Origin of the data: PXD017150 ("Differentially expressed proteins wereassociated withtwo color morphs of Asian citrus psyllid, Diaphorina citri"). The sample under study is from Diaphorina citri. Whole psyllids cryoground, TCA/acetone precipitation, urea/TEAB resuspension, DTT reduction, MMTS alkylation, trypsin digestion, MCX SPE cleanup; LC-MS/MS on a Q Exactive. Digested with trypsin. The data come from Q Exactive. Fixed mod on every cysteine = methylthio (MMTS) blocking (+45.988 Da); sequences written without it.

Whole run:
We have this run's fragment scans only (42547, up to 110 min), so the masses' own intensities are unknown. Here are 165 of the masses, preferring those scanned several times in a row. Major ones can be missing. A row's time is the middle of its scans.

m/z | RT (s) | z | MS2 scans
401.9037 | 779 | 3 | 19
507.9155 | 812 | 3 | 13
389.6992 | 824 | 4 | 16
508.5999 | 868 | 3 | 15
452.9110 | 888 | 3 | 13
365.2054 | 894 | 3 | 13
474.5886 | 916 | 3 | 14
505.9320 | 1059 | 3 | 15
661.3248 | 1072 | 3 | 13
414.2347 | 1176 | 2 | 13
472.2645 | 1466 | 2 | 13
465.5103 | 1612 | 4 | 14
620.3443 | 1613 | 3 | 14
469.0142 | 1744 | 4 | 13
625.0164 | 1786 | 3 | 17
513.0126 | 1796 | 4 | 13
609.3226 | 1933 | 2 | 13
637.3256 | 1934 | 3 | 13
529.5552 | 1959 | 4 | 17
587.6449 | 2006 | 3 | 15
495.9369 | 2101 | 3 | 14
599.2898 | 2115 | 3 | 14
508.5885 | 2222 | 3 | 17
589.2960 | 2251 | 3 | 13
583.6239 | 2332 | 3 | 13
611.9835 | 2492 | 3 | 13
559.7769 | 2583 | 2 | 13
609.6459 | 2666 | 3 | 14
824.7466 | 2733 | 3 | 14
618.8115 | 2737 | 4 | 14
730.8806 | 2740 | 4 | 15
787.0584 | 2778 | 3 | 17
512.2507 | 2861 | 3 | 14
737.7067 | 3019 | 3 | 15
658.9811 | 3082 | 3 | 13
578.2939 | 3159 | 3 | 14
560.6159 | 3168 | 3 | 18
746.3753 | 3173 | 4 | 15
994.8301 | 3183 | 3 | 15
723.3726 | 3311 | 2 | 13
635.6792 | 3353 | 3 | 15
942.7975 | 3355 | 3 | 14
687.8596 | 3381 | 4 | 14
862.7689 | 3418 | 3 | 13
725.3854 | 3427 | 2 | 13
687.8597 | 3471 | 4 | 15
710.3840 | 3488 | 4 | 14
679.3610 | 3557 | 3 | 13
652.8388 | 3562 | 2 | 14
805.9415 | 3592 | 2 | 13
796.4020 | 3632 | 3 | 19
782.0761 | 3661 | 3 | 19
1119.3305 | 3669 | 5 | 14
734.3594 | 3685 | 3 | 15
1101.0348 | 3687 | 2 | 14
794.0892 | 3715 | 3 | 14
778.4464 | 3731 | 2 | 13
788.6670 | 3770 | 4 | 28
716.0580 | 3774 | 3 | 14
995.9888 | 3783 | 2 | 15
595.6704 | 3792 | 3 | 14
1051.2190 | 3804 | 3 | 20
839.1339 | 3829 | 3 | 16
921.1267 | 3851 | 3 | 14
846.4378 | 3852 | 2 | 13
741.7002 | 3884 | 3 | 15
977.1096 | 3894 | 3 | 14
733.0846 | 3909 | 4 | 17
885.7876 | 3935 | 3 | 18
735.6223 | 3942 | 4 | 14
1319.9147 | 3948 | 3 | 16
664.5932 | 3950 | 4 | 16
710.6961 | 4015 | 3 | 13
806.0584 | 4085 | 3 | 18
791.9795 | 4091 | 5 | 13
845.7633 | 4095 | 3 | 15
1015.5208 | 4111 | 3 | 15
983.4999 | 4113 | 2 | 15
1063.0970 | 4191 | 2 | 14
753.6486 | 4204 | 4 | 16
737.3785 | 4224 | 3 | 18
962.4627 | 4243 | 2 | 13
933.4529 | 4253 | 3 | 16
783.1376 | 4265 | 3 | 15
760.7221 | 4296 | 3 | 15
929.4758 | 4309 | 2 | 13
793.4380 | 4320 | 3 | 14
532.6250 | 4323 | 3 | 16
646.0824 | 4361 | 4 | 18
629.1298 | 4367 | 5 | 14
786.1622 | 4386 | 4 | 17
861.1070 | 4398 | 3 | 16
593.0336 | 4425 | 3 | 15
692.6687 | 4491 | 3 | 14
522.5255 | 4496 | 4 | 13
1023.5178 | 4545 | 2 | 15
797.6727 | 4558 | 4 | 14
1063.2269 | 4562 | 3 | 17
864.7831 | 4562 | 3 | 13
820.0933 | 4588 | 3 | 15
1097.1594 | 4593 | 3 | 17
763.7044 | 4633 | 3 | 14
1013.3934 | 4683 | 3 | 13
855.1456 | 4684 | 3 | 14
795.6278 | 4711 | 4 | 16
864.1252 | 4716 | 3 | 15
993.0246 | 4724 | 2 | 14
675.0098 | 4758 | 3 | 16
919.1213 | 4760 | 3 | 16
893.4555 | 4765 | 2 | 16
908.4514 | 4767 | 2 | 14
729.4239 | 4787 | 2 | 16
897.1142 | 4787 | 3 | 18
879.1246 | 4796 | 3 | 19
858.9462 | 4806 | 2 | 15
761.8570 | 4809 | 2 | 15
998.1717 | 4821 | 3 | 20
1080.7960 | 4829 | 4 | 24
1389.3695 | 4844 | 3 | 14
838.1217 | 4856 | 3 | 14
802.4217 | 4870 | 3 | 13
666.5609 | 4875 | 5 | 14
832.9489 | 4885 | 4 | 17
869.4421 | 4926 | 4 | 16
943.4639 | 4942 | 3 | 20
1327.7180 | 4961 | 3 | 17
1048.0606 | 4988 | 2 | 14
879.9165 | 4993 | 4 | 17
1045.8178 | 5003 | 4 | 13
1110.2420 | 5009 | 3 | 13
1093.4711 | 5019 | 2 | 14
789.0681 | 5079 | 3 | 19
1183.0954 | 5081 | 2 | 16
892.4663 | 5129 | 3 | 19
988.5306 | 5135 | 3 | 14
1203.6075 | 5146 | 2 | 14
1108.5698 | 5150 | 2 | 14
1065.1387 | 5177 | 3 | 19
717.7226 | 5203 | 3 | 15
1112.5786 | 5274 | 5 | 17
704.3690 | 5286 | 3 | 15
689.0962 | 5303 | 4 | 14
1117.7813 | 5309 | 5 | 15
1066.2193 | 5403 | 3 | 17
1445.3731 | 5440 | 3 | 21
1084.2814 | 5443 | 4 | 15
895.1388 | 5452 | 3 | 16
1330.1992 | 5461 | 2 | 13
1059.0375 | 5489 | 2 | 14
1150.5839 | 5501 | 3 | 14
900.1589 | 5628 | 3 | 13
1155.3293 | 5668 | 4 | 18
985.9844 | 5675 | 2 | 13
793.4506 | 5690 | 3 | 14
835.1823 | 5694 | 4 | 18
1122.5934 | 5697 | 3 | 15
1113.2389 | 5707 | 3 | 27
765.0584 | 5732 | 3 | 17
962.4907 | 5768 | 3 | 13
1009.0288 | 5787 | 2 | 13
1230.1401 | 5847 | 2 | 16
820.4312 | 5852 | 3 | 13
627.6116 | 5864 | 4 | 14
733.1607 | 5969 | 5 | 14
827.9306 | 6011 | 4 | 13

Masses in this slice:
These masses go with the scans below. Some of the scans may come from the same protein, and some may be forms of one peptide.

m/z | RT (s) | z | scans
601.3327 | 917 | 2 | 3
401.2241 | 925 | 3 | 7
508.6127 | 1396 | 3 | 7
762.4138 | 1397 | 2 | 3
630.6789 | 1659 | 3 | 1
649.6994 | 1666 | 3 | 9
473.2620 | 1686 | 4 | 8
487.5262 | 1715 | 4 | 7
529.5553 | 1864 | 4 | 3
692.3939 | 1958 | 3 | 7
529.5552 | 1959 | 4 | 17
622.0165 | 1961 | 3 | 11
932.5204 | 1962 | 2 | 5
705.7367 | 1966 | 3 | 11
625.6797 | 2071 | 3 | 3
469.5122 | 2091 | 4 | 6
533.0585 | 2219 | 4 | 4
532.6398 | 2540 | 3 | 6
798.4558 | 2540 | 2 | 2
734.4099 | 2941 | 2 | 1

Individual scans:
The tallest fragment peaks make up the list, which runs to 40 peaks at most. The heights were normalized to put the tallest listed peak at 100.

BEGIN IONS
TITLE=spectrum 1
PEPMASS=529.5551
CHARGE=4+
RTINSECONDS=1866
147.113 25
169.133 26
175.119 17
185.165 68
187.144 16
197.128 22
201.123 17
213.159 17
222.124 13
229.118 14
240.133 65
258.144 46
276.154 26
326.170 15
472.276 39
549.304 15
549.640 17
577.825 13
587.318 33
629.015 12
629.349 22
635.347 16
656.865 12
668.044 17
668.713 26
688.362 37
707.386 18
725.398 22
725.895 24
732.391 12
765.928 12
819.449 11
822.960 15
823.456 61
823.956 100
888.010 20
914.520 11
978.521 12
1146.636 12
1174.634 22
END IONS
Peak annotations: 147.113 [y(1)+ +K], 276.154 [y(2)+ +E], 472.276 [y(4)+ +PV], 732.391 [y(6)+ +PY], 656.865 [y(11)++], 725.398 [y(12)++ +H], 823.456 [y(14)++ +PV], 549.304 [y(14)+++], 668.044 [y(17)+++ +VEK], 213.159 [b(2)+ +IV], 258.144 [y(2)-H2O+], 765.928 [y(13)-H2O++], 185.165 [a(2)+], 326.170 [int(PVE)], 549.640 [y(14)+++ isotope], 725.895 [y(12)++ isotope], 823.956 [y(14)++ isotope]
Rank 1: IVEKPVHIDRPVPYPVEK (very strong)

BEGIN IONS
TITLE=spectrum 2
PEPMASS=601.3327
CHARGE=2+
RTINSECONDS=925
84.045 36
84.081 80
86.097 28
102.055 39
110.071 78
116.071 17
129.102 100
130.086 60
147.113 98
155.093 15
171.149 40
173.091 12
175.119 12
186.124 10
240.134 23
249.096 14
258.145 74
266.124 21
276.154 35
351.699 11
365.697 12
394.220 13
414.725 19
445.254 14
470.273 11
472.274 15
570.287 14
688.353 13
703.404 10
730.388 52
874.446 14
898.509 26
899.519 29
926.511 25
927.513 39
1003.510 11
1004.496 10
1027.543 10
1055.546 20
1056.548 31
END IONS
Peak annotations: 147.113 [y(1)+ +K], 276.154 [y(2)+ +E], 472.274 [y(4)+ +PV], 1003.510 [y(8)+], 470.273 [b(4)+], 730.388 [b(6)+ +PY], 365.697 [b(6)++], 926.511 [b(8)+ +PV], 1055.546 [b(9)+ +E], 129.102 [y(1)-H2O+], 130.086 [y(1)-NH3+], 258.145 [y(2)-H2O+], 171.149 [a(2)+], 898.509 [a(8)+], 84.045 [immonium E-H2O], 84.081 [immonium K-NH3], 102.055 [immonium E], 899.519 [a(8)+ isotope]
Rank 1: VVDRPYPVEK (very strong)

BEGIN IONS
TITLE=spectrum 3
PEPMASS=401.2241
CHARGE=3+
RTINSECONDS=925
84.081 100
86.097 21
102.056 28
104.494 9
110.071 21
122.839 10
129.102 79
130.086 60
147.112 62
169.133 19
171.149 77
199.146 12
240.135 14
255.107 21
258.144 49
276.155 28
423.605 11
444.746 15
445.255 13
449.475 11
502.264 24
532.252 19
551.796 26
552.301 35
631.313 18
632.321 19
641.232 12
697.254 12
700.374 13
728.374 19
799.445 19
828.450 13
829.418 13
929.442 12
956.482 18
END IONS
Peak annotations: 147.112 [y(1)+ +K], 276.155 [y(2)+ +E], 444.746 [y(7)++], 502.264 [y(8)++ +D], 551.796 [y(9)++ +V], 199.146 [b(2)+ +VV], 129.102 [y(1)-H2O+], 130.086 [y(1)-NH3+], 258.144 [y(2)-H2O+], 171.149 [a(2)+], 532.252 [int(DRPY)], 84.081 [immonium K-NH3], 102.056 [immonium E], 552.301 [y(9)++ isotope]
Rank 1: VVDRPYPVEK (very strong)

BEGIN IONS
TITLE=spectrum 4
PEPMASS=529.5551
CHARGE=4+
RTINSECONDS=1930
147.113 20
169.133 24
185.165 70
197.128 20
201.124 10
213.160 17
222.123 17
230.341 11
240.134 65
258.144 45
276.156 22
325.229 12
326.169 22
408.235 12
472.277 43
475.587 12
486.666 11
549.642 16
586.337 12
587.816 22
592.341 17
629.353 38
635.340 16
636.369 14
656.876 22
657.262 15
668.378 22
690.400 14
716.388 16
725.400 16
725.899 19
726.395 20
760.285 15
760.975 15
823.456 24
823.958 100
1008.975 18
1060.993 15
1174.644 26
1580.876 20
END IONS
The same precursor as scan 1. Recurring here: that scan's b(2)+, y(1)+, y(2)+, y(4)+, y(12)++ and y(14)++.
Peak annotations: 147.113 [y(1)+ +K], 276.156 [y(2)+ +E], 472.277 [y(4)+ +PV], 635.340 [y(5)+ +Y], 725.400 [y(12)++], 823.456 [y(14)++ +PV], 213.160 [b(2)+ +IV], 258.144 [y(2)-H2O+], 716.388 [y(12)-H2O++], 185.165 [a(2)+], 326.169 [int(PVE)], 725.899 [y(12)++ isotope], 726.395 [y(12)++ 2nd isotope]
Rank 1: IVEKPVHIDRPVPYPVEK (strong)

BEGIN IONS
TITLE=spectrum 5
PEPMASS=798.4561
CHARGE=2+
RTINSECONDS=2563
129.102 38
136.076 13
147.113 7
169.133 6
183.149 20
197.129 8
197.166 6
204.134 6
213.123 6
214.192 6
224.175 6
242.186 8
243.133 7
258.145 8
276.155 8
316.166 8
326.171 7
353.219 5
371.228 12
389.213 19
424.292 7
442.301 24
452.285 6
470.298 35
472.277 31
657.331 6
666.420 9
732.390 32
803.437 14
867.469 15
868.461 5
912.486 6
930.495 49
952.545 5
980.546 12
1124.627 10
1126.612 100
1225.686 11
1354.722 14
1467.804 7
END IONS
Peak annotations: 147.113 [y(1)+ +K], 276.155 [y(2)+ +E], 472.277 [y(4)+ +PV], 732.390 [y(6)+ +PY], 930.495 [y(8)+ +PT], 1126.612 [y(10)+ +PV], 1225.686 [y(11)+ +V], 1354.722 [y(12)+ +E], 1467.804 [y(13)+ +I], 242.186 [b(2)+ +KI], 371.228 [b(3)+ +E], 470.298 [b(4)+ +V], 666.420 [b(6)+ +PV], 1124.627 [b(10)+], 129.102 [y(1)-H2O+], 258.145 [y(2)-H2O+], 912.486 [y(8)-H2O+], 224.175 [b(2)-H2O+], 353.219 [b(3)-H2O+], 452.285 [b(4)-H2O+], 214.192 [a(2)+], 442.301 [a(4)+], 169.133 [int(VP-CO)], 197.129 [int(VP)], 243.133 [int(IE)], 326.171 [int(EVP)], 136.076 [immonium Y]
Rank 1: KIEVPVPTPYPVEK (very strong)

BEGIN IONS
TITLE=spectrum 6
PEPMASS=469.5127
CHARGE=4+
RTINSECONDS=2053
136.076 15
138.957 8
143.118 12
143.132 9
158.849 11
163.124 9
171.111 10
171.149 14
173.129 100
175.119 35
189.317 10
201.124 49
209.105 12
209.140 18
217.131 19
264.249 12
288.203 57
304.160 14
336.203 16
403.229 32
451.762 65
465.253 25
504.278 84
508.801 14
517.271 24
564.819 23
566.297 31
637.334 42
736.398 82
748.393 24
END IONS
Peak annotations: 175.119 [y(1)+ +R], 304.160 [y(2)+ +E], 403.229 [y(3)+ +V], 504.278 [y(4)+ +T], 748.393 [y(6)+ +PF], 336.203 [b(3)+ +VVH], 451.762 [b(8)++], 171.149 [a(2)+], 465.253 [precursor-NH3++++]
Rank 1: VVHVDRPVPQPFTVER (strong)

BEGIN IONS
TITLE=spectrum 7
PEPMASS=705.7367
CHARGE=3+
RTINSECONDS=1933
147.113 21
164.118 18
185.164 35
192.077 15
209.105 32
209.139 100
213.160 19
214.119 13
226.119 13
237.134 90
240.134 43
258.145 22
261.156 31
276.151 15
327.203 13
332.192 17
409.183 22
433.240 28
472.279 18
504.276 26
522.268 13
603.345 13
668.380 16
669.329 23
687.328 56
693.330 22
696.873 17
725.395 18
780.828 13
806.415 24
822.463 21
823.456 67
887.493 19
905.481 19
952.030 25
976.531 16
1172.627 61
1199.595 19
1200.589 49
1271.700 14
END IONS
The same neutral mass as scan 1, in a different charge state. Recurring here: scan 1's b(2)+, y(1)+, y(2)+, y(4)+, y(12)++ and y(14)++.
Peak annotations: 147.113 [y(1)+ +K], 276.151 [y(2)+ +E], 472.279 [y(4)+ +PV], 725.395 [y(12)++], 823.456 [y(14)++ +PV], 887.493 [y(15)++ +K], 952.030 [y(16)++ +E], 213.160 [b(2)+ +IV], 822.463 [b(14)++], 258.145 [y(2)-H2O+], 976.531 [b(17)-NH3++], 185.164 [a(2)+]
Rank 1: IVEKPVHIDRPVPYPVEK (strong)

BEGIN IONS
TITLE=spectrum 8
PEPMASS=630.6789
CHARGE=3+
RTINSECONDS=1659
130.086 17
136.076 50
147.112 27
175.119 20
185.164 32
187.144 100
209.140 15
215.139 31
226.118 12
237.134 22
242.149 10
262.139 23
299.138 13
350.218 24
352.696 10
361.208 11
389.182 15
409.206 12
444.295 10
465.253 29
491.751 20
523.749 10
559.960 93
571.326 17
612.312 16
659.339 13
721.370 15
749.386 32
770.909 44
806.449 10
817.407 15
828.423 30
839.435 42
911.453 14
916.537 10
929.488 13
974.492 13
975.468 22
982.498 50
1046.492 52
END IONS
Peak annotations: 147.112 [y(1)+ +K], 262.139 [y(2)+ +D], 361.208 [y(3)+ +V], 749.386 [y(6)+ +PYQ], 974.492 [y(8)+ +PQ], 721.370 [y(12)++], 770.909 [y(13)++ +V], 839.435 [y(14)++ +H], 559.960 [y(14)+++], 350.218 [b(3)+ +IVH], 916.537 [b(8)+], 571.326 [b(10)++ +PQ], 130.086 [y(1)-NH3+], 185.164 [a(2)+], 389.182 [int(QPY)], 136.076 [immonium Y]
Rank 1: IVHVDRPVPQPYQVDK (very strong)

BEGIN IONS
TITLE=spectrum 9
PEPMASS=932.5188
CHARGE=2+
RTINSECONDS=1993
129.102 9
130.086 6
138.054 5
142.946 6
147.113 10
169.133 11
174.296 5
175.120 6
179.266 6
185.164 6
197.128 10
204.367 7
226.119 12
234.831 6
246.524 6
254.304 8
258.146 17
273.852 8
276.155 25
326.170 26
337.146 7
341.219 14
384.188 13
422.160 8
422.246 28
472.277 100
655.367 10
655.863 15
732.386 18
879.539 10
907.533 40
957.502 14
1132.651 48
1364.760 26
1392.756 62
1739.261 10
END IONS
Peak annotations: 147.113 [y(1)+ +K], 276.155 [y(2)+ +E], 472.277 [y(4)+ +PV], 732.386 [y(6)+ +PY], 957.502 [y(8)+ +PQ], 655.367 [y(11)++ +RPV], 341.219 [b(3)+ +IVQ], 907.533 [b(8)+], 1132.651 [b(10)+ +PQ], 1392.756 [b(12)+ +PY], 129.102 [y(1)-H2O+], 130.086 [y(1)-NH3+], 258.146 [y(2)-H2O+], 185.164 [a(2)+], 879.539 [a(8)+], 1364.760 [a(12)+], 169.133 [int(PV-CO)], 197.128 [int(PV)], 226.119 [int(PQ)], 326.170 [int(PVE)], 655.863 [y(11)++ isotope]
Rank 1: IVQVDRPVPQPYPVEK (strong)

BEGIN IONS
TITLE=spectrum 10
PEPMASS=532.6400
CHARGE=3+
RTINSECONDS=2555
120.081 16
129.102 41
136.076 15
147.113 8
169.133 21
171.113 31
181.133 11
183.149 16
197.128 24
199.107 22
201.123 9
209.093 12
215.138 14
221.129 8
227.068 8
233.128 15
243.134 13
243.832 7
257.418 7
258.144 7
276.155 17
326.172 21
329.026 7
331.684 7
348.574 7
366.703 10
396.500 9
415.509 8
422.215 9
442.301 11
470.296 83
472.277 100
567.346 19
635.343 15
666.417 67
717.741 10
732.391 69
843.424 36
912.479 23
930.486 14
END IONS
The same neutral mass as scan 5, in a different charge state and at about the same time. The peaks in common include that scan's b(4)+, b(6)+, y(1)+, y(2)+, y(4)+, y(6)+ and y(8)+.
Peak annotations: 147.113 [y(1)+ +K], 276.155 [y(2)+ +E], 472.277 [y(4)+ +PV], 635.343 [y(5)+ +Y], 732.391 [y(6)+ +P], 366.703 [y(6)++], 930.486 [y(8)+ +PT], 470.296 [b(4)+], 567.346 [b(5)+ +P], 666.417 [b(6)+ +V], 129.102 [y(1)-H2O+], 258.144 [y(2)-H2O+], 912.479 [y(8)-H2O+], 442.301 [a(4)+], 169.133 [int(VP-CO)], 171.113 [int(PT-CO)], 197.128 [int(VP)], 199.107 [int(PT)], 215.138 [int(IE-CO)], 243.134 [int(IE)], 326.172 [int(EVP)], 136.076 [immonium Y]
Rank 1: KIEVPVPTPYPVEK (very strong)

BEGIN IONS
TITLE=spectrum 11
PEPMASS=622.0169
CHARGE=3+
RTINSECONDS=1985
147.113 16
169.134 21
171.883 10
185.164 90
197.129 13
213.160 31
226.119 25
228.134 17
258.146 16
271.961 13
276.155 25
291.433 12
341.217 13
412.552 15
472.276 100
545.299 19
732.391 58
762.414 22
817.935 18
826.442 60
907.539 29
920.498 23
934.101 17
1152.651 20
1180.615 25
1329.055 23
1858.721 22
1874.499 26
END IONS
The same neutral mass as scan 9, in a different charge state and at about the same time. Shared peaks include scan 9's b(3)+, b(8)+, y(1)+, y(2)+, y(4)+ and y(6)+.
Peak annotations: 147.113 [y(1)+ +K], 276.155 [y(2)+ +E], 472.276 [y(4)+ +PV], 732.391 [y(6)+ +PY], 762.414 [y(13)++], 826.442 [y(14)++ +Q], 213.160 [b(2)+ +IV], 341.217 [b(3)+ +Q], 907.539 [b(8)+], 258.146 [y(2)-H2O+], 817.935 [y(14)-NH3++], 185.164 [a(2)+], 169.134 [int(PV-CO)], 197.129 [int(PV)], 226.119 [int(PQ)], 228.134 [int(VQ)]
Rank 1: IVQVDRPVPQPYPVEK (strong)

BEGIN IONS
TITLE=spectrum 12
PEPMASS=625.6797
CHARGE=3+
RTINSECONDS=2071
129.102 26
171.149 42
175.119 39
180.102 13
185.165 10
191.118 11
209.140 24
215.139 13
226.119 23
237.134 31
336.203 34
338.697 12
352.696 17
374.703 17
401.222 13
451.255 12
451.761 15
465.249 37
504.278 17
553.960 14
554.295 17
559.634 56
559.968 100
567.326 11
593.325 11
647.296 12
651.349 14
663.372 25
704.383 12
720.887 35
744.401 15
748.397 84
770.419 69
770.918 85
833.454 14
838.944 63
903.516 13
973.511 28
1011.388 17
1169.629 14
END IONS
The same neutral mass as scan 6, at another charge and at about the same time. Shared peaks include that scan's b(3)+, b(8)++, y(1)+, y(4)+ and y(6)+.
Peak annotations: 175.119 [y(1)+ +R], 504.278 [y(4)+ +TVE], 651.349 [y(5)+ +F], 748.397 [y(6)+ +P], 374.703 [y(6)++], 973.511 [y(8)+ +PQ], 1169.629 [y(10)+ +PV], 663.372 [y(11)++ +R], 720.887 [y(12)++ +D], 770.419 [y(13)++ +V], 838.944 [y(14)++ +H], 559.634 [y(14)+++], 336.203 [b(3)+ +VVH], 451.761 [b(8)++], 171.149 [a(2)+], 209.140 [int(VH-CO)], 226.119 [int(PQ)], 237.134 [int(VH)], 559.968 [y(14)+++ isotope], 770.918 [y(13)++ isotope]
Rank 1: VVHVDRPVPQPFTVER (very strong)

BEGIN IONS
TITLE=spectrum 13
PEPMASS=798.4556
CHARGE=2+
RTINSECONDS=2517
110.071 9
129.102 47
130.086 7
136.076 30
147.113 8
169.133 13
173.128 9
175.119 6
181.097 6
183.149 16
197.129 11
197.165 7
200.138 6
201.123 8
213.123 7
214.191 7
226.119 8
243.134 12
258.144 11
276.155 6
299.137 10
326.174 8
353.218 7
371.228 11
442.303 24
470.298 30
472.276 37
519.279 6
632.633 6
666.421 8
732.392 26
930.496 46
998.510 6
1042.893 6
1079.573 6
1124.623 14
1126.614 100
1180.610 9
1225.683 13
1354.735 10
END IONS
Same precursor as scan 5. Shared peaks include scan 5's y(1)+, y(2)+, y(4)+, y(6)+, y(8)+, y(10)+, y(11)+ and y(12)+.
Peak annotations: 147.113 [y(1)+ +K], 276.155 [y(2)+ +E], 472.276 [y(4)+ +PV], 732.392 [y(6)+ +PY], 930.496 [y(8)+ +PT], 1126.614 [y(10)+ +PV], 1225.683 [y(11)+ +V], 1354.735 [y(12)+ +E], 371.228 [b(3)+ +KIE], 470.298 [b(4)+ +V], 666.421 [b(6)+ +PV], 129.102 [y(1)-H2O+], 130.086 [y(1)-NH3+], 258.144 [y(2)-H2O+], 353.218 [b(3)-H2O+], 214.191 [a(2)+], 442.303 [a(4)+], 169.133 [int(VP-CO)], 197.129 [int(VP)], 243.134 [int(IE)], 136.076 [immonium Y]
Rank 1: KIEVPVPTPYPVEK (very strong)

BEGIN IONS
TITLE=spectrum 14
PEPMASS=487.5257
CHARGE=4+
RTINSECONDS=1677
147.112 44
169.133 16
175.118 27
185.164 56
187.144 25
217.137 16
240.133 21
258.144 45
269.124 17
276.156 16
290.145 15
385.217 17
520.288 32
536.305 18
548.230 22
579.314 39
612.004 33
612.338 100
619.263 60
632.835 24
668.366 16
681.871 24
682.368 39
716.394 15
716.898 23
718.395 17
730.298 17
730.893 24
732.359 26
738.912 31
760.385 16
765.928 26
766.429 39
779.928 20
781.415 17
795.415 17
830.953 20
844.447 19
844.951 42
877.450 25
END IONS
Peak annotations: 147.112 [y(1)+ +K], 276.156 [y(2)+ +E], 612.004 [y(15)+++], 258.144 [y(2)-H2O+], 668.366 [y(11)-NH3++], 716.394 [y(12)-H2O++], 185.164 [a(2)+], 385.217 [int(VER)], 718.395 [int(PVHIDR)], 716.898 [y(12)-H2O++ isotope]
Rank 1: IVERPVHIDRPYPVEK (weak)

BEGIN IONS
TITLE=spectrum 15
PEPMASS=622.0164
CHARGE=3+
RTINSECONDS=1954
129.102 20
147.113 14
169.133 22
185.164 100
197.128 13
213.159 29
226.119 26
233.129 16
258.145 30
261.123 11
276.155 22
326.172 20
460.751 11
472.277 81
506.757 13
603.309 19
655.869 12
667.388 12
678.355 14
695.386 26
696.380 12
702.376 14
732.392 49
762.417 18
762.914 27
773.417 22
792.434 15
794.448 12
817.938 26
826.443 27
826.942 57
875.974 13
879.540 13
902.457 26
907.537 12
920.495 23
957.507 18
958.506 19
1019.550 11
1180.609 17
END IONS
Same precursor as scan 11. Recurring here: that scan's b(2)+, b(8)+, y(1)+, y(2)+, y(4)+, y(6)+, y(13)++ and y(14)++.
Peak annotations: 147.113 [y(1)+ +K], 276.155 [y(2)+ +E], 472.277 [y(4)+ +PV], 732.392 [y(6)+ +PY], 957.507 [y(8)+ +PQ], 762.417 [y(13)++], 826.443 [y(14)++ +Q], 875.974 [y(15)++ +V], 213.159 [b(2)+ +IV], 907.537 [b(8)+], 129.102 [y(1)-H2O+], 258.145 [y(2)-H2O+], 817.938 [y(14)-NH3++], 185.164 [a(2)+], 879.540 [a(8)+], 169.133 [int(PV-CO)], 197.128 [int(PV)], 226.119 [int(PQ)], 233.129 [int(PY-CO)], 261.123 [int(PY)], 326.172 [int(PVE)], 762.914 [y(13)++ isotope], 958.506 [y(8)+ isotope]
Rank 1: IVQVDRPVPQPYPVEK (very strong)
Probable co-eluting peptide: LTQEAVADLER, 2+, precursor 622.83. Ions: 603.309 [y(5)+], 702.376 [y(6)+], 773.417 [y(7)+], 902.457 [y(8)+]

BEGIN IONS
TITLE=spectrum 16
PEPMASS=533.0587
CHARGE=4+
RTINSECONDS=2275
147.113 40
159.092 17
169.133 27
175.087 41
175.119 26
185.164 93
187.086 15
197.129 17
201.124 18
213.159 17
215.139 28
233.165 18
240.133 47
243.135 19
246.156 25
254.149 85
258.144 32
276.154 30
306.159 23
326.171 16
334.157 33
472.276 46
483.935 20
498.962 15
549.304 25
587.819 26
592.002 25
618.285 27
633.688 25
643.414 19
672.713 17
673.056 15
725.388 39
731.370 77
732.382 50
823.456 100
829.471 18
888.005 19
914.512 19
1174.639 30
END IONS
Relative to scan 1, this peptide measures about 14.01 Da heavier. The peaks in common include scan 1's b(2)+, y(1)+, y(2)+, y(4)+, y(6)+, y(12)++, y(14)++ and y(14)+++. Shifted by that mass, divided by the ion's charge: that scan's y(17)+++ to 672.713.
Peak annotations: 147.113 [y(1)+ +K], 276.154 [y(2)+ +E], 472.276 [y(4)+ +PV], 732.382 [y(6)+ +PY], 725.388 [y(12)++], 483.935 [y(12)+++], 823.456 [y(14)++ +PV], 549.304 [y(14)+++], 592.002 [y(15)+++ +K], 672.713 [y(17)+++ +VE(+14.02)], 213.159 [b(2)+ +IV], 498.962 [b(13)+++], 829.471 [b(14)++ +Y], 258.144 [y(2)-H2O+], 185.164 [a(2)+], 169.133 [int(PV-CO)], 197.129 [int(PV)], 215.139 [int(VE(+14.02)-CO)], 243.135 [int(VE(+14.02))], 326.171 [int(PVE)]
Rank 1: IVE(+14.02)KPVHIDRPVPYPVEK (moderate); IVEK(+14.02)PVHIDRPVPYPVEK (very weak)

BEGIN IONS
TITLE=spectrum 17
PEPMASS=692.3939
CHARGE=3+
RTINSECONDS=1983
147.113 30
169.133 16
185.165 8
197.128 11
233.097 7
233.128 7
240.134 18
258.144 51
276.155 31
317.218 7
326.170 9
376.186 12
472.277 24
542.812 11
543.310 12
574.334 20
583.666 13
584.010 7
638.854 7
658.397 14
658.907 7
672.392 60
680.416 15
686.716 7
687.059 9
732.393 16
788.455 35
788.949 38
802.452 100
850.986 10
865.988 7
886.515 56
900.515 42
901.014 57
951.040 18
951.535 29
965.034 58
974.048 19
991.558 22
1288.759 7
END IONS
Peak annotations: 147.113 [y(1)+ +K], 276.155 [y(2)+ +E], 472.277 [y(4)+ +PV], 732.393 [y(6)+ +PY], 974.048 [y(16)++], 672.392 [b(11)++], 802.452 [b(13)++ +PY], 850.986 [b(14)++ +P], 900.515 [b(15)++ +V], 965.034 [b(16)++ +E], 258.144 [y(2)-H2O+], 686.716 [precursor-NH3+++], 169.133 [int(PV-CO)], 197.128 [int(PV)], 326.170 [int(PVE)], 901.014 [b(15)++ isotope]
Rank 1: KIVERPVHIDRPYPVEK (moderate)

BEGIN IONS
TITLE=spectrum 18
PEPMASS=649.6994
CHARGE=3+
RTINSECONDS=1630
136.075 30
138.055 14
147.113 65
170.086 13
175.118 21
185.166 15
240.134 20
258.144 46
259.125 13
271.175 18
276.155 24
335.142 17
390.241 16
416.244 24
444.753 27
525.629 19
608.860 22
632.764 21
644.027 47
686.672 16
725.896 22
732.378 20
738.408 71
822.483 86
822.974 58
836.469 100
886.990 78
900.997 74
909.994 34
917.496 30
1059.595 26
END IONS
Peak annotations: 147.113 [y(1)+ +K], 276.155 [y(2)+ +E], 444.753 [y(7)++], 917.496 [y(15)++], 416.244 [b(7)++], 1059.595 [b(9)+ +ID], 738.408 [b(12)++ +RPY], 836.469 [b(14)++ +PV], 900.997 [b(15)++ +E], 258.144 [y(2)-H2O+], 185.166 [a(2)+], 644.027 [precursor-NH3+++], 136.075 [immonium Y]
Rank 1: IVERPVHIDRPYPVEK (strong)

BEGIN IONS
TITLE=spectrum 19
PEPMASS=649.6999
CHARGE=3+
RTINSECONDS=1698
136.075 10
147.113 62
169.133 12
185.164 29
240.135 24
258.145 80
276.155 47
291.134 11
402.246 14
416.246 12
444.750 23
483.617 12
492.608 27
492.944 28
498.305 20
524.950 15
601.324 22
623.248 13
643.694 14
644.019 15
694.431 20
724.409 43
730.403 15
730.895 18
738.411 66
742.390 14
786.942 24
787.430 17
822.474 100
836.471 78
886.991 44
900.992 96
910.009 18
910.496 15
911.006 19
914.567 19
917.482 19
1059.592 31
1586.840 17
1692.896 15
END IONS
Same precursor as scan 18. The peaks in common include that scan's b(7)++, b(9)+, b(12)++, b(14)++, b(15)++, y(1)+, y(2)+ and y(7)++.
Peak annotations: 147.113 [y(1)+ +K], 276.155 [y(2)+ +E], 444.750 [y(7)++], 498.305 [b(4)+], 694.431 [b(6)+ +PV], 416.246 [b(7)++ +H], 1059.592 [b(9)+ +ID], 738.411 [b(12)++ +RPY], 786.942 [b(13)++ +P], 836.471 [b(14)++ +V], 900.992 [b(15)++ +E], 258.145 [y(2)-H2O+], 185.164 [a(2)+], 643.694 [precursor-H2O+++], 644.019 [precursor-NH3+++], 136.075 [immonium Y]
Rank 1: IVERPVHIDRPYPVEK (very strong)

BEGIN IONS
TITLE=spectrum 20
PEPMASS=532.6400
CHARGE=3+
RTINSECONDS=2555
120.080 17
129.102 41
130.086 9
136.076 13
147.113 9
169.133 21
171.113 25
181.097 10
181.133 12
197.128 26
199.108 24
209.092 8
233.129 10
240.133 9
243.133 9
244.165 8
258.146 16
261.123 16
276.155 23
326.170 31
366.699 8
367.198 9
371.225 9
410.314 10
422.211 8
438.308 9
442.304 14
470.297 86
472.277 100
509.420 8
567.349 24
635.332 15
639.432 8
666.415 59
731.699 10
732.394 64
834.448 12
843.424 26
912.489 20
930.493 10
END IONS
The same precursor as scan 10 and at about the same time. Recurring here: scan 10's b(6)+, y(1)+, y(2)+, y(4)+, y(5)+, y(6)+, y(6)++ and y(8)+.
Peak annotations: 147.113 [y(1)+ +K], 276.155 [y(2)+ +E], 472.277 [y(4)+ +PV], 635.332 [y(5)+ +Y], 732.394 [y(6)+ +P], 366.699 [y(6)++], 930.493 [y(8)+ +PT], 371.225 [b(3)+ +KIE], 470.297 [b(4)+ +V], 567.349 [b(5)+ +P], 666.415 [b(6)+ +V], 129.102 [y(1)-H2O+], 130.086 [y(1)-NH3+], 258.146 [y(2)-H2O+], 912.489 [y(8)-H2O+], 442.304 [a(4)+], 169.133 [int(VP-CO)], 171.113 [int(PT-CO)], 181.097 [int(PT-H2O)], 197.128 [int(VP)], 199.108 [int(PT)], 233.129 [int(PY-CO)], 243.133 [int(IE)], 261.123 [int(PY)], 326.170 [int(EVP)], 136.076 [immonium Y]
Rank 1: KIEVPVPTPYPVEK (very strong)

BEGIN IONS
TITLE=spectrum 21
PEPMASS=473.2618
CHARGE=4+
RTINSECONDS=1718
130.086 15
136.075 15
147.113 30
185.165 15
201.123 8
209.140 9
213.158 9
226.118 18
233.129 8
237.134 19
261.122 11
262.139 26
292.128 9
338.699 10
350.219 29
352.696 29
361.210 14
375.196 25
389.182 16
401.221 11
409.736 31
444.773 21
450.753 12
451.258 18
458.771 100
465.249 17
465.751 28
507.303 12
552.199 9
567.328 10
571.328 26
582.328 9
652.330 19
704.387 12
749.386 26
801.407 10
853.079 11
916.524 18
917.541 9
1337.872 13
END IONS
The same neutral mass as scan 8, at another charge. Recurring here: that scan's b(3)+, b(10)++, y(1)+, y(2)+, y(3)+ and y(6)+.
Peak annotations: 147.113 [y(1)+ +K], 262.139 [y(2)+ +D], 361.210 [y(3)+ +V], 652.330 [y(5)+ +YQ], 749.386 [y(6)+ +P], 375.196 [y(6)++], 213.158 [b(2)+ +IV], 350.219 [b(3)+ +H], 458.771 [b(8)++], 507.303 [b(9)++ +P], 571.328 [b(10)++ +Q], 130.086 [y(1)-NH3+], 185.165 [a(2)+], 209.140 [int(VH-CO)], 226.118 [int(PQ)], 233.129 [int(PY-CO)], 237.134 [int(VH)], 261.122 [int(PY)], 292.128 [int(YQ)], 389.182 [int(QPY)], 136.075 [immonium Y]
Rank 1: IVHVDRPVPQPYQVDK (very strong)

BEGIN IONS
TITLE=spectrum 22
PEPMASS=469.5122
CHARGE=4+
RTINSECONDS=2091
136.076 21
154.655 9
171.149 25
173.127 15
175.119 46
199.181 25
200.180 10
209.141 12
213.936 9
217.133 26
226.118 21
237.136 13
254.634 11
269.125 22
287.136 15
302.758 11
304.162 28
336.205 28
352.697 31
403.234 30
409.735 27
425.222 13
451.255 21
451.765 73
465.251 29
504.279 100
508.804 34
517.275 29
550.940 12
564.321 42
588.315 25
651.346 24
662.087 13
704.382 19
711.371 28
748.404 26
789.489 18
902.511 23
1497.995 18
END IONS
Same precursor as scan 6. The peaks in common include scan 6's b(3)+, b(8)++, y(1)+, y(2)+, y(3)+, y(4)+ and y(6)+.
Peak annotations: 175.119 [y(1)+ +R], 304.162 [y(2)+ +E], 403.234 [y(3)+ +V], 504.279 [y(4)+ +T], 651.346 [y(5)+ +F], 748.404 [y(6)+ +P], 336.205 [b(3)+ +VVH], 902.511 [b(8)+], 451.765 [b(8)++], 564.321 [b(10)++ +PQ], 287.136 [y(2)-NH3+], 171.149 [a(2)+], 465.251 [precursor-NH3++++], 209.141 [int(VH-CO)], 226.118 [int(PQ)], 237.136 [int(VH)]
Rank 1: VVHVDRPVPQPFTVER (very strong)

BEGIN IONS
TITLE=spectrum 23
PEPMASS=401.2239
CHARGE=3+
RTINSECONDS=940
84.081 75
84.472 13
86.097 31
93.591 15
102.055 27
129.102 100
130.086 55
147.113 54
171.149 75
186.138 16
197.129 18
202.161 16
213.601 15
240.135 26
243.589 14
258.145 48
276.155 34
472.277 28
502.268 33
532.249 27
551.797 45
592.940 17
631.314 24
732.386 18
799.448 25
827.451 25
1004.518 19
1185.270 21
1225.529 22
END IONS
The same precursor as scan 3 and at about the same time. Recurring here: that scan's y(1)+, y(2)+, y(8)++ and y(9)++.
Peak annotations: 147.113 [y(1)+ +K], 276.155 [y(2)+ +E], 472.277 [y(4)+ +PV], 732.386 [y(6)+ +PY], 502.268 [y(8)++ +DR], 551.797 [y(9)++ +V], 827.451 [b(7)+], 129.102 [y(1)-H2O+], 130.086 [y(1)-NH3+], 258.145 [y(2)-H2O+], 171.149 [a(2)+], 799.448 [a(7)+], 197.129 [int(PV)], 532.249 [int(DRPY)], 84.081 [immonium K-NH3], 102.055 [immonium E]
Rank 1: VVDRPYPVEK (very strong)

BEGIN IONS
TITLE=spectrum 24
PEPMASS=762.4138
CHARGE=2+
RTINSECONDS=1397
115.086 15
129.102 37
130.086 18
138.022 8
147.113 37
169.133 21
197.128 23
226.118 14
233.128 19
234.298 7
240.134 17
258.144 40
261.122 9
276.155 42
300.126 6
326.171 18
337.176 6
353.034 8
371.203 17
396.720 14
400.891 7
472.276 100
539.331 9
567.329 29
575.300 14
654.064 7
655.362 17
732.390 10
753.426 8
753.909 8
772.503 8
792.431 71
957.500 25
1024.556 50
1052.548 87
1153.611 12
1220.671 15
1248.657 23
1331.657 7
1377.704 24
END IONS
Compared with scan 9, the neutral mass is about 340.21 Da lighter. The peaks in common include that scan's y(1)+, y(2)+, y(4)+, y(6)+, y(8)+ and y(11)++. Moved by the same mass: scan 9's b(8)+ to 567.329 (b(5)+ here), b(10)+ to 792.431 (b(7)+ here), b(12)+ to 1052.548 (b(9)+ here).
Peak annotations: 147.113 [y(1)+ +K], 276.155 [y(2)+ +E], 472.276 [y(4)+ +PV], 732.390 [y(6)+ +PY], 957.500 [y(8)+ +PQ], 1153.611 [y(10)+ +PV], 655.362 [y(11)++ +R], 371.203 [b(3)+ +VDR], 567.329 [b(5)+ +PV], 792.431 [b(7)+ +PQ], 396.720 [b(7)++], 1052.548 [b(9)+ +PY], 575.300 [b(10)++ +P], 1248.657 [b(11)+ +V], 1377.704 [b(12)+ +E], 129.102 [y(1)-H2O+], 130.086 [y(1)-NH3+], 258.144 [y(2)-H2O+], 539.331 [a(5)+], 1024.556 [a(9)+], 1220.671 [a(11)+], 753.909 [precursor-NH3++], 169.133 [int(PV-CO)], 197.128 [int(PV)], 226.118 [int(PQ)], 233.128 [int(PY-CO)], 261.122 [int(PY)], 326.171 [int(PVE)]
Rank 1: VDRPVPQPYPVEK (very strong)

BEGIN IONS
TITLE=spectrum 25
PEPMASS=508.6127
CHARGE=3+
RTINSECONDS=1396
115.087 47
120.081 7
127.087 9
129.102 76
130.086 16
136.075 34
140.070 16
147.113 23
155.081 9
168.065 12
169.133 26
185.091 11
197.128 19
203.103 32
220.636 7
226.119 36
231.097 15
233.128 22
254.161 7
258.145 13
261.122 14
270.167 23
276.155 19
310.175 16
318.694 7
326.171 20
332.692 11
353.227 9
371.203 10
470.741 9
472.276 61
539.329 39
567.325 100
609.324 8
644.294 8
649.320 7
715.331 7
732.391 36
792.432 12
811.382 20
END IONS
The same neutral mass as scan 24, in a different charge state and at about the same time. Recurring here: scan 24's b(3)+, b(5)+, b(7)+, y(1)+, y(2)+, y(4)+ and y(6)+.
Peak annotations: 147.113 [y(1)+ +K], 276.155 [y(2)+ +E], 472.276 [y(4)+ +PV], 732.391 [y(6)+ +PY], 371.203 [b(3)+ +VDR], 567.325 [b(5)+ +PV], 332.692 [b(6)++ +P], 792.432 [b(7)+ +Q], 129.102 [y(1)-H2O+], 130.086 [y(1)-NH3+], 258.145 [y(2)-H2O+], 470.741 [y(8)-NH3++], 226.119 [b(4)-NH3++], 539.329 [a(5)+], 169.133 [int(PV-CO)], 197.128 [int(PV)], 233.128 [int(PY-CO)], 254.161 [int(RP)], 261.122 [int(PY)], 326.171 [int(PVE)], 353.227 [int(RPV)], 136.075 [immonium Y]
Rank 1: VDRPVPQPYPVEK (very strong)

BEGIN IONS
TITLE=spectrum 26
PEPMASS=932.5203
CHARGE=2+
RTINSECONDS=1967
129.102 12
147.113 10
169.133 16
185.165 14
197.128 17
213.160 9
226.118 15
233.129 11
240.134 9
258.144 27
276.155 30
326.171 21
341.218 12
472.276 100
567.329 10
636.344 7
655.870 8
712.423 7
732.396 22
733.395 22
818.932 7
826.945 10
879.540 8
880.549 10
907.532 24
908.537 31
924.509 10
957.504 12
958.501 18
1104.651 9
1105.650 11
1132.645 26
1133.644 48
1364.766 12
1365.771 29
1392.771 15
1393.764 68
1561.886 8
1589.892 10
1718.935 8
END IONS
The same neutral mass as scan 15, at another charge and at about the same time. Recurring here: scan 15's b(2)+, b(8)+, y(1)+, y(2)+, y(4)+, y(6)+ and y(8)+.
Peak annotations: 147.113 [y(1)+ +K], 276.155 [y(2)+ +E], 472.276 [y(4)+ +PV], 732.396 [y(6)+ +PY], 957.504 [y(8)+ +PQ], 213.160 [b(2)+ +IV], 341.218 [b(3)+ +Q], 907.532 [b(8)+], 1132.645 [b(10)+ +PQ], 1392.771 [b(12)+ +PY], 129.102 [y(1)-H2O+], 258.144 [y(2)-H2O+], 185.165 [a(2)+], 879.540 [a(8)+], 1104.651 [a(10)+], 1364.766 [a(12)+], 169.133 [int(PV-CO)], 197.128 [int(PV)], 226.118 [int(PQ)], 326.171 [int(PVE)], 1105.650 [a(10)+ isotope]
Rank 1: IVQVDRPVPQPYPVEK (strong)

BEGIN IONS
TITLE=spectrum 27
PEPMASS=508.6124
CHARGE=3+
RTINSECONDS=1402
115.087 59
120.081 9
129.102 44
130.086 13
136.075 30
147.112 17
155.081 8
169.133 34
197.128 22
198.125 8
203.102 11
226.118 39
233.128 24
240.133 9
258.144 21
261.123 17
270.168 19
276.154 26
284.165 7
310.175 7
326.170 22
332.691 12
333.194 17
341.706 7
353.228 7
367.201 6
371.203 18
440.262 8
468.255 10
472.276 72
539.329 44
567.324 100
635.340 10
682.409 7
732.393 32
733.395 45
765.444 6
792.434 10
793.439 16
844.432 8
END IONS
The same precursor as scan 25 and at about the same time. Shared peaks include that scan's b(3)+, b(5)+, b(6)++, b(7)+, y(1)+, y(2)+, y(4)+ and y(6)+.
Peak annotations: 147.112 [y(1)+ +K], 276.154 [y(2)+ +E], 472.276 [y(4)+ +PV], 635.340 [y(5)+ +Y], 732.393 [y(6)+ +P], 371.203 [b(3)+ +VDR], 468.255 [b(4)+ +P], 567.324 [b(5)+ +V], 284.165 [b(5)++], 332.691 [b(6)++ +P], 792.434 [b(7)+ +Q], 129.102 [y(1)-H2O+], 130.086 [y(1)-NH3+], 258.144 [y(2)-H2O+], 226.118 [b(4)-NH3++], 440.262 [a(4)+], 539.329 [a(5)+], 169.133 [int(PV-CO)], 197.128 [int(PV)], 233.128 [int(PY-CO)], 261.123 [int(PY)], 326.170 [int(PVE)], 353.228 [int(RPV)], 136.075 [immonium Y]
Rank 1: VDRPVPQPYPVEK (very strong)

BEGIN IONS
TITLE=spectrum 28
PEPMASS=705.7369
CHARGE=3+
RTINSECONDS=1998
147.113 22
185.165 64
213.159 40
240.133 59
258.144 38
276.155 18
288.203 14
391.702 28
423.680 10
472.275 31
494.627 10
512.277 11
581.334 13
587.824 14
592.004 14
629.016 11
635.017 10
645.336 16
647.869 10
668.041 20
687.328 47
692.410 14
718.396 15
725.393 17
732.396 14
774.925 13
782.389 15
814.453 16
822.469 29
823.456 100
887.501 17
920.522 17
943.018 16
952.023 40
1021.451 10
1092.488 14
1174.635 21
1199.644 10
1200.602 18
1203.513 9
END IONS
Same precursor as scan 7. Recurring here: that scan's b(14)++, y(1)+, y(2)+, y(4)+, y(12)++, y(14)++, y(15)++ and y(16)++.
Peak annotations: 147.113 [y(1)+ +K], 276.155 [y(2)+ +E], 472.275 [y(4)+ +PV], 732.396 [y(6)+ +PY], 1199.644 [y(10)+], 725.393 [y(12)++ +HI], 774.925 [y(13)++ +V], 823.456 [y(14)++ +P], 887.501 [y(15)++ +K], 592.004 [y(15)+++], 952.023 [y(16)++ +E], 635.017 [y(16)+++], 668.041 [y(17)+++ +V], 213.159 [b(2)+ +IV], 692.410 [b(12)++], 822.469 [b(14)++ +PY], 920.522 [b(16)++ +PV], 258.144 [y(2)-H2O+], 814.453 [y(14)-H2O++], 943.018 [y(16)-H2O++], 185.165 [a(2)+], 718.396 [int(PVHIDR)]
Rank 1: IVEKPVHIDRPVPYPVEK (very strong)

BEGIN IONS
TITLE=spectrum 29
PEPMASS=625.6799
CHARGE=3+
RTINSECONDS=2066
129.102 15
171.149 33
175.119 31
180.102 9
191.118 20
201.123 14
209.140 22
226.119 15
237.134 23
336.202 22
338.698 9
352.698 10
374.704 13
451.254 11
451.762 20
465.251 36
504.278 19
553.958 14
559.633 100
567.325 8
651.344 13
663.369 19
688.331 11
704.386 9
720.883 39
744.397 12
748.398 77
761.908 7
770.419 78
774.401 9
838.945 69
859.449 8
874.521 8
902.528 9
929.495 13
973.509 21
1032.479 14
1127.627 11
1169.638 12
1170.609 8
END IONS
The same precursor as scan 12 and at about the same time. Shared peaks include that scan's y(6)++, y(8)+, y(10)+, y(11)++, y(12)++, y(13)++, y(14)++ and y(14)+++.
Peak annotations: 175.119 [y(1)+ +R], 504.278 [y(4)+ +TVE], 651.344 [y(5)+ +F], 748.398 [y(6)+ +P], 374.704 [y(6)++], 973.509 [y(8)+ +PQ], 1169.638 [y(10)+ +PV], 663.369 [y(11)++ +R], 720.883 [y(12)++ +D], 770.419 [y(13)++ +V], 838.945 [y(14)++ +H], 559.633 [y(14)+++], 336.202 [b(3)+ +VVH], 902.528 [b(8)+], 451.762 [b(8)++], 1127.627 [b(10)+ +PQ], 761.908 [y(13)-NH3++], 171.149 [a(2)+], 874.521 [a(8)+], 201.123 [int(TV)], 209.140 [int(VH-CO)], 226.119 [int(PQ)], 237.134 [int(VH)]
Rank 1: VVHVDRPVPQPFTVER (very strong)

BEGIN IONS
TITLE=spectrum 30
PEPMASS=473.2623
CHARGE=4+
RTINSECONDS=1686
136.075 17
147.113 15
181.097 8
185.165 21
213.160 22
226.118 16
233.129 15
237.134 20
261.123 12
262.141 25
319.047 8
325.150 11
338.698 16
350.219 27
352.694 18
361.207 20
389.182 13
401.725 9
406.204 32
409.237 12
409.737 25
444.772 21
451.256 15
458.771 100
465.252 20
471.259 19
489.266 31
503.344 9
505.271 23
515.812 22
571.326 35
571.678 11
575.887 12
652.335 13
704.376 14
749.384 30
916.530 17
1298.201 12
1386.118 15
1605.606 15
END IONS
Same precursor as scan 21. The peaks in common include that scan's b(3)+, b(8)++, b(10)++, y(1)+, y(2)+, y(3)+, y(5)+ and y(6)+.
Peak annotations: 147.113 [y(1)+ +K], 262.141 [y(2)+ +D], 361.207 [y(3)+ +V], 489.266 [y(4)+ +Q], 652.335 [y(5)+ +Y], 749.384 [y(6)+ +P], 213.160 [b(2)+ +IV], 350.219 [b(3)+ +H], 409.237 [b(7)++], 916.530 [b(8)+ +V], 458.771 [b(8)++], 571.326 [b(10)++ +PQ], 471.259 [y(4)-H2O+], 185.165 [a(2)+], 226.118 [int(PQ)], 233.129 [int(PY-CO)], 237.134 [int(VH)], 261.123 [int(PY)], 389.182 [int(QPY)], 136.075 [immonium Y]
Rank 1: IVHVDRPVPQPYQVDK (very strong)

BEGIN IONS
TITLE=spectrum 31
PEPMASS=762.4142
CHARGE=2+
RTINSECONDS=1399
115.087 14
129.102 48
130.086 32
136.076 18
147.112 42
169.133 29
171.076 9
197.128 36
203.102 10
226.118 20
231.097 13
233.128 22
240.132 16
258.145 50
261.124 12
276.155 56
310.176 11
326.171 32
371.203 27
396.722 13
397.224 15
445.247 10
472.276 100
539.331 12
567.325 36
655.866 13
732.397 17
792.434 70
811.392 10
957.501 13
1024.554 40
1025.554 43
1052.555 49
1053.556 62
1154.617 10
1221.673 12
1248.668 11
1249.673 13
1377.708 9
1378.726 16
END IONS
The same precursor as scan 24 and at about the same time. Shared peaks include that scan's b(9)+, b(11)+, b(12)+, y(1)+, y(2)+, y(4)+, y(6)+ and y(8)+.
Peak annotations: 147.112 [y(1)+ +K], 276.155 [y(2)+ +E], 472.276 [y(4)+ +PV], 732.397 [y(6)+ +PY], 957.501 [y(8)+ +PQ], 371.203 [b(3)+ +VDR], 567.325 [b(5)+ +PV], 792.434 [b(7)+ +PQ], 396.722 [b(7)++], 445.247 [b(8)++ +P], 1052.555 [b(9)+ +Y], 1248.668 [b(11)+ +PV], 1377.708 [b(12)+ +E], 129.102 [y(1)-H2O+], 130.086 [y(1)-NH3+], 258.145 [y(2)-H2O+], 539.331 [a(5)+], 1024.554 [a(9)+], 169.133 [int(PV-CO)], 197.128 [int(PV)], 226.118 [int(PQ)], 233.128 [int(PY-CO)], 261.124 [int(PY)], 326.171 [int(PVE)], 136.076 [immonium Y], 1025.554 [a(9)+ isotope], 1053.556 [b(9)+ isotope], 1249.673 [b(11)+ isotope]
Rank 1: VDRPVPQPYPVEK (very strong)

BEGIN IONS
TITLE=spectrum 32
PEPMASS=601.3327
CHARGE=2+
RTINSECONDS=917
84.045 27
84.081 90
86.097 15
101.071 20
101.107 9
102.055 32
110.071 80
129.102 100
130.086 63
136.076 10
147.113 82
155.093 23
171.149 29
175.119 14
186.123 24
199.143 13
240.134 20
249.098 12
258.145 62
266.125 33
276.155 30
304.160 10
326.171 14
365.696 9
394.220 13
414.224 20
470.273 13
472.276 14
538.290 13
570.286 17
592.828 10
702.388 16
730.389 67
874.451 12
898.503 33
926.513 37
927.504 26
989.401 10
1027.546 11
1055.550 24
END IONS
The same precursor as scan 2 and at about the same time. Shared peaks include that scan's b(4)+, b(6)+, b(6)++, b(8)+, b(9)+, y(1)+, y(2)+ and y(4)+.
Peak annotations: 147.113 [y(1)+ +K], 276.155 [y(2)+ +E], 472.276 [y(4)+ +PV], 199.143 [b(2)+ +VV], 470.273 [b(4)+ +DR], 730.389 [b(6)+ +PY], 365.696 [b(6)++], 414.224 [b(7)++ +P], 926.513 [b(8)+ +V], 1055.550 [b(9)+ +E], 129.102 [y(1)-H2O+], 130.086 [y(1)-NH3+], 258.145 [y(2)-H2O+], 171.149 [a(2)+], 702.388 [a(6)+], 326.171 [int(PVE)], 84.045 [immonium E-H2O], 84.081 [immonium K-NH3], 101.107 [immonium K], 102.055 [immonium E], 136.076 [immonium Y]
Rank 1: VVDRPYPVEK (very strong)

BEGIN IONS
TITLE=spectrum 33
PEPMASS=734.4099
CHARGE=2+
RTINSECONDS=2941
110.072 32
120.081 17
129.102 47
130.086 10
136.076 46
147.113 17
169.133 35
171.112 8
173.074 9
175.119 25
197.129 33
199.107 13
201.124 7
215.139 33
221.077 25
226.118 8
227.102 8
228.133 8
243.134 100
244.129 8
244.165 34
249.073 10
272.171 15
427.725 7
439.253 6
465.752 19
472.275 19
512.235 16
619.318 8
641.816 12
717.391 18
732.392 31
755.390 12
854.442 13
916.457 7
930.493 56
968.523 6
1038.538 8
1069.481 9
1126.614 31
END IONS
Compared with scan 13, this peptide measures about 128.09 Da lighter. Recurring here: that scan's y(1)+, y(4)+, y(6)+, y(8)+ and y(10)+. Shifted by that mass: scan 13's b(3)+ to 243.134 (b(2)+ here).
Peak annotations: 147.113 [y(1)+ +K], 472.275 [y(4)+ +PVE], 732.392 [y(6)+ +PY], 930.493 [y(8)+ +PT], 465.752 [y(8)++], 1126.614 [y(10)+ +PV], 243.134 [b(2)+ +IE], 439.253 [b(4)+ +VP], 129.102 [y(1)-H2O+], 130.086 [y(1)-NH3+], 215.139 [a(2)+], 169.133 [int(VP-CO)], 171.112 [int(PT-CO)], 197.129 [int(VP)], 199.107 [int(PT)], 136.076 [immonium Y]
Rank 1: IEVPVPTPYPVEK (very strong)

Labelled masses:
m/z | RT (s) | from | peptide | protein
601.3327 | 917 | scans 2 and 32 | VVDRPYPVEK | Titin-like (A0A1S4E664)
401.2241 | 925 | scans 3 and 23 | VVDRPYPVEK | Titin-like (A0A1S4E664)
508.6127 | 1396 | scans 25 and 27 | VDRPVPQPYPVEK | Titin-like (A0A1S4E664)
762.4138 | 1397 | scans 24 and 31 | VDRPVPQPYPVEK | Titin-like (A0A1S4E664)
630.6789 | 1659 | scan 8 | IVHVDRPVPQPYQVDK | Titin-like (A0A1S4E664)
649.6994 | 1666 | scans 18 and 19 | IVERPVHIDRPYPVEK | Titin-like (A0A1S4E664)
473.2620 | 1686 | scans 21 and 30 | IVHVDRPVPQPYQVDK | Titin-like (A0A1S4E664)
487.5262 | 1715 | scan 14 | IVERPVHIDRPYPVEK (uncertain) | Titin-like (A0A1S4E664), if the peptide is right
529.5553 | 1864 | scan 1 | IVEKPVHIDRPVPYPVEK | Titin-like (A0A1S4E664)
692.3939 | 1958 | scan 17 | KIVERPVHIDRPYPVEK (uncertain) | Titin-like (A0A1S4E664), if the peptide is right
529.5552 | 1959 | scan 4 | IVEKPVHIDRPVPYPVEK | Titin-like (A0A1S4E664)
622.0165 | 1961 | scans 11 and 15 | IVQVDRPVPQPYPVEK | Titin-like (A0A1S4E664)
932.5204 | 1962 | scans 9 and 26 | IVQVDRPVPQPYPVEK | Titin-like (A0A1S4E664)
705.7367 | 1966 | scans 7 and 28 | IVEKPVHIDRPVPYPVEK | Titin-like (A0A1S4E664)
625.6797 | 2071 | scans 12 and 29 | VVHVDRPVPQPFTVER | Titin-like (A0A1S4E664)
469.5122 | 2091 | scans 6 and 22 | VVHVDRPVPQPFTVER | Titin-like (A0A1S4E664)
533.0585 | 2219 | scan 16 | IVE(+14.02)KPVHIDRPVPYPVEK (site uncertain) | Titin-like (A0A1S4E664)
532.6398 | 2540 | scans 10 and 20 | KIEVPVPTPYPVEK | Titin-like (A0A1S4E664)
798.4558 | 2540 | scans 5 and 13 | KIEVPVPTPYPVEK | Titin-like (A0A1S4E664)
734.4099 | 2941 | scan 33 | IEVPVPTPYPVEK | Titin-like (A0A1S4E664)

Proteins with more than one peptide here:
- Scans 1, 2, 3, 4, 5, 6, 7, 8, 9, 10, 11, 12, 13, 15, 16, 18, 19, 20, 21, 22, 23, 24, 25, 26, 27, 28, 29, 30, 31, 32 and 33: 9 peptides of Titin-like (LOC103505019, A0A1S4E664). These scans cover residues 455-520, 525-538 and 555-580 of its 788 residues. Scans 14 and 17 may belong here too.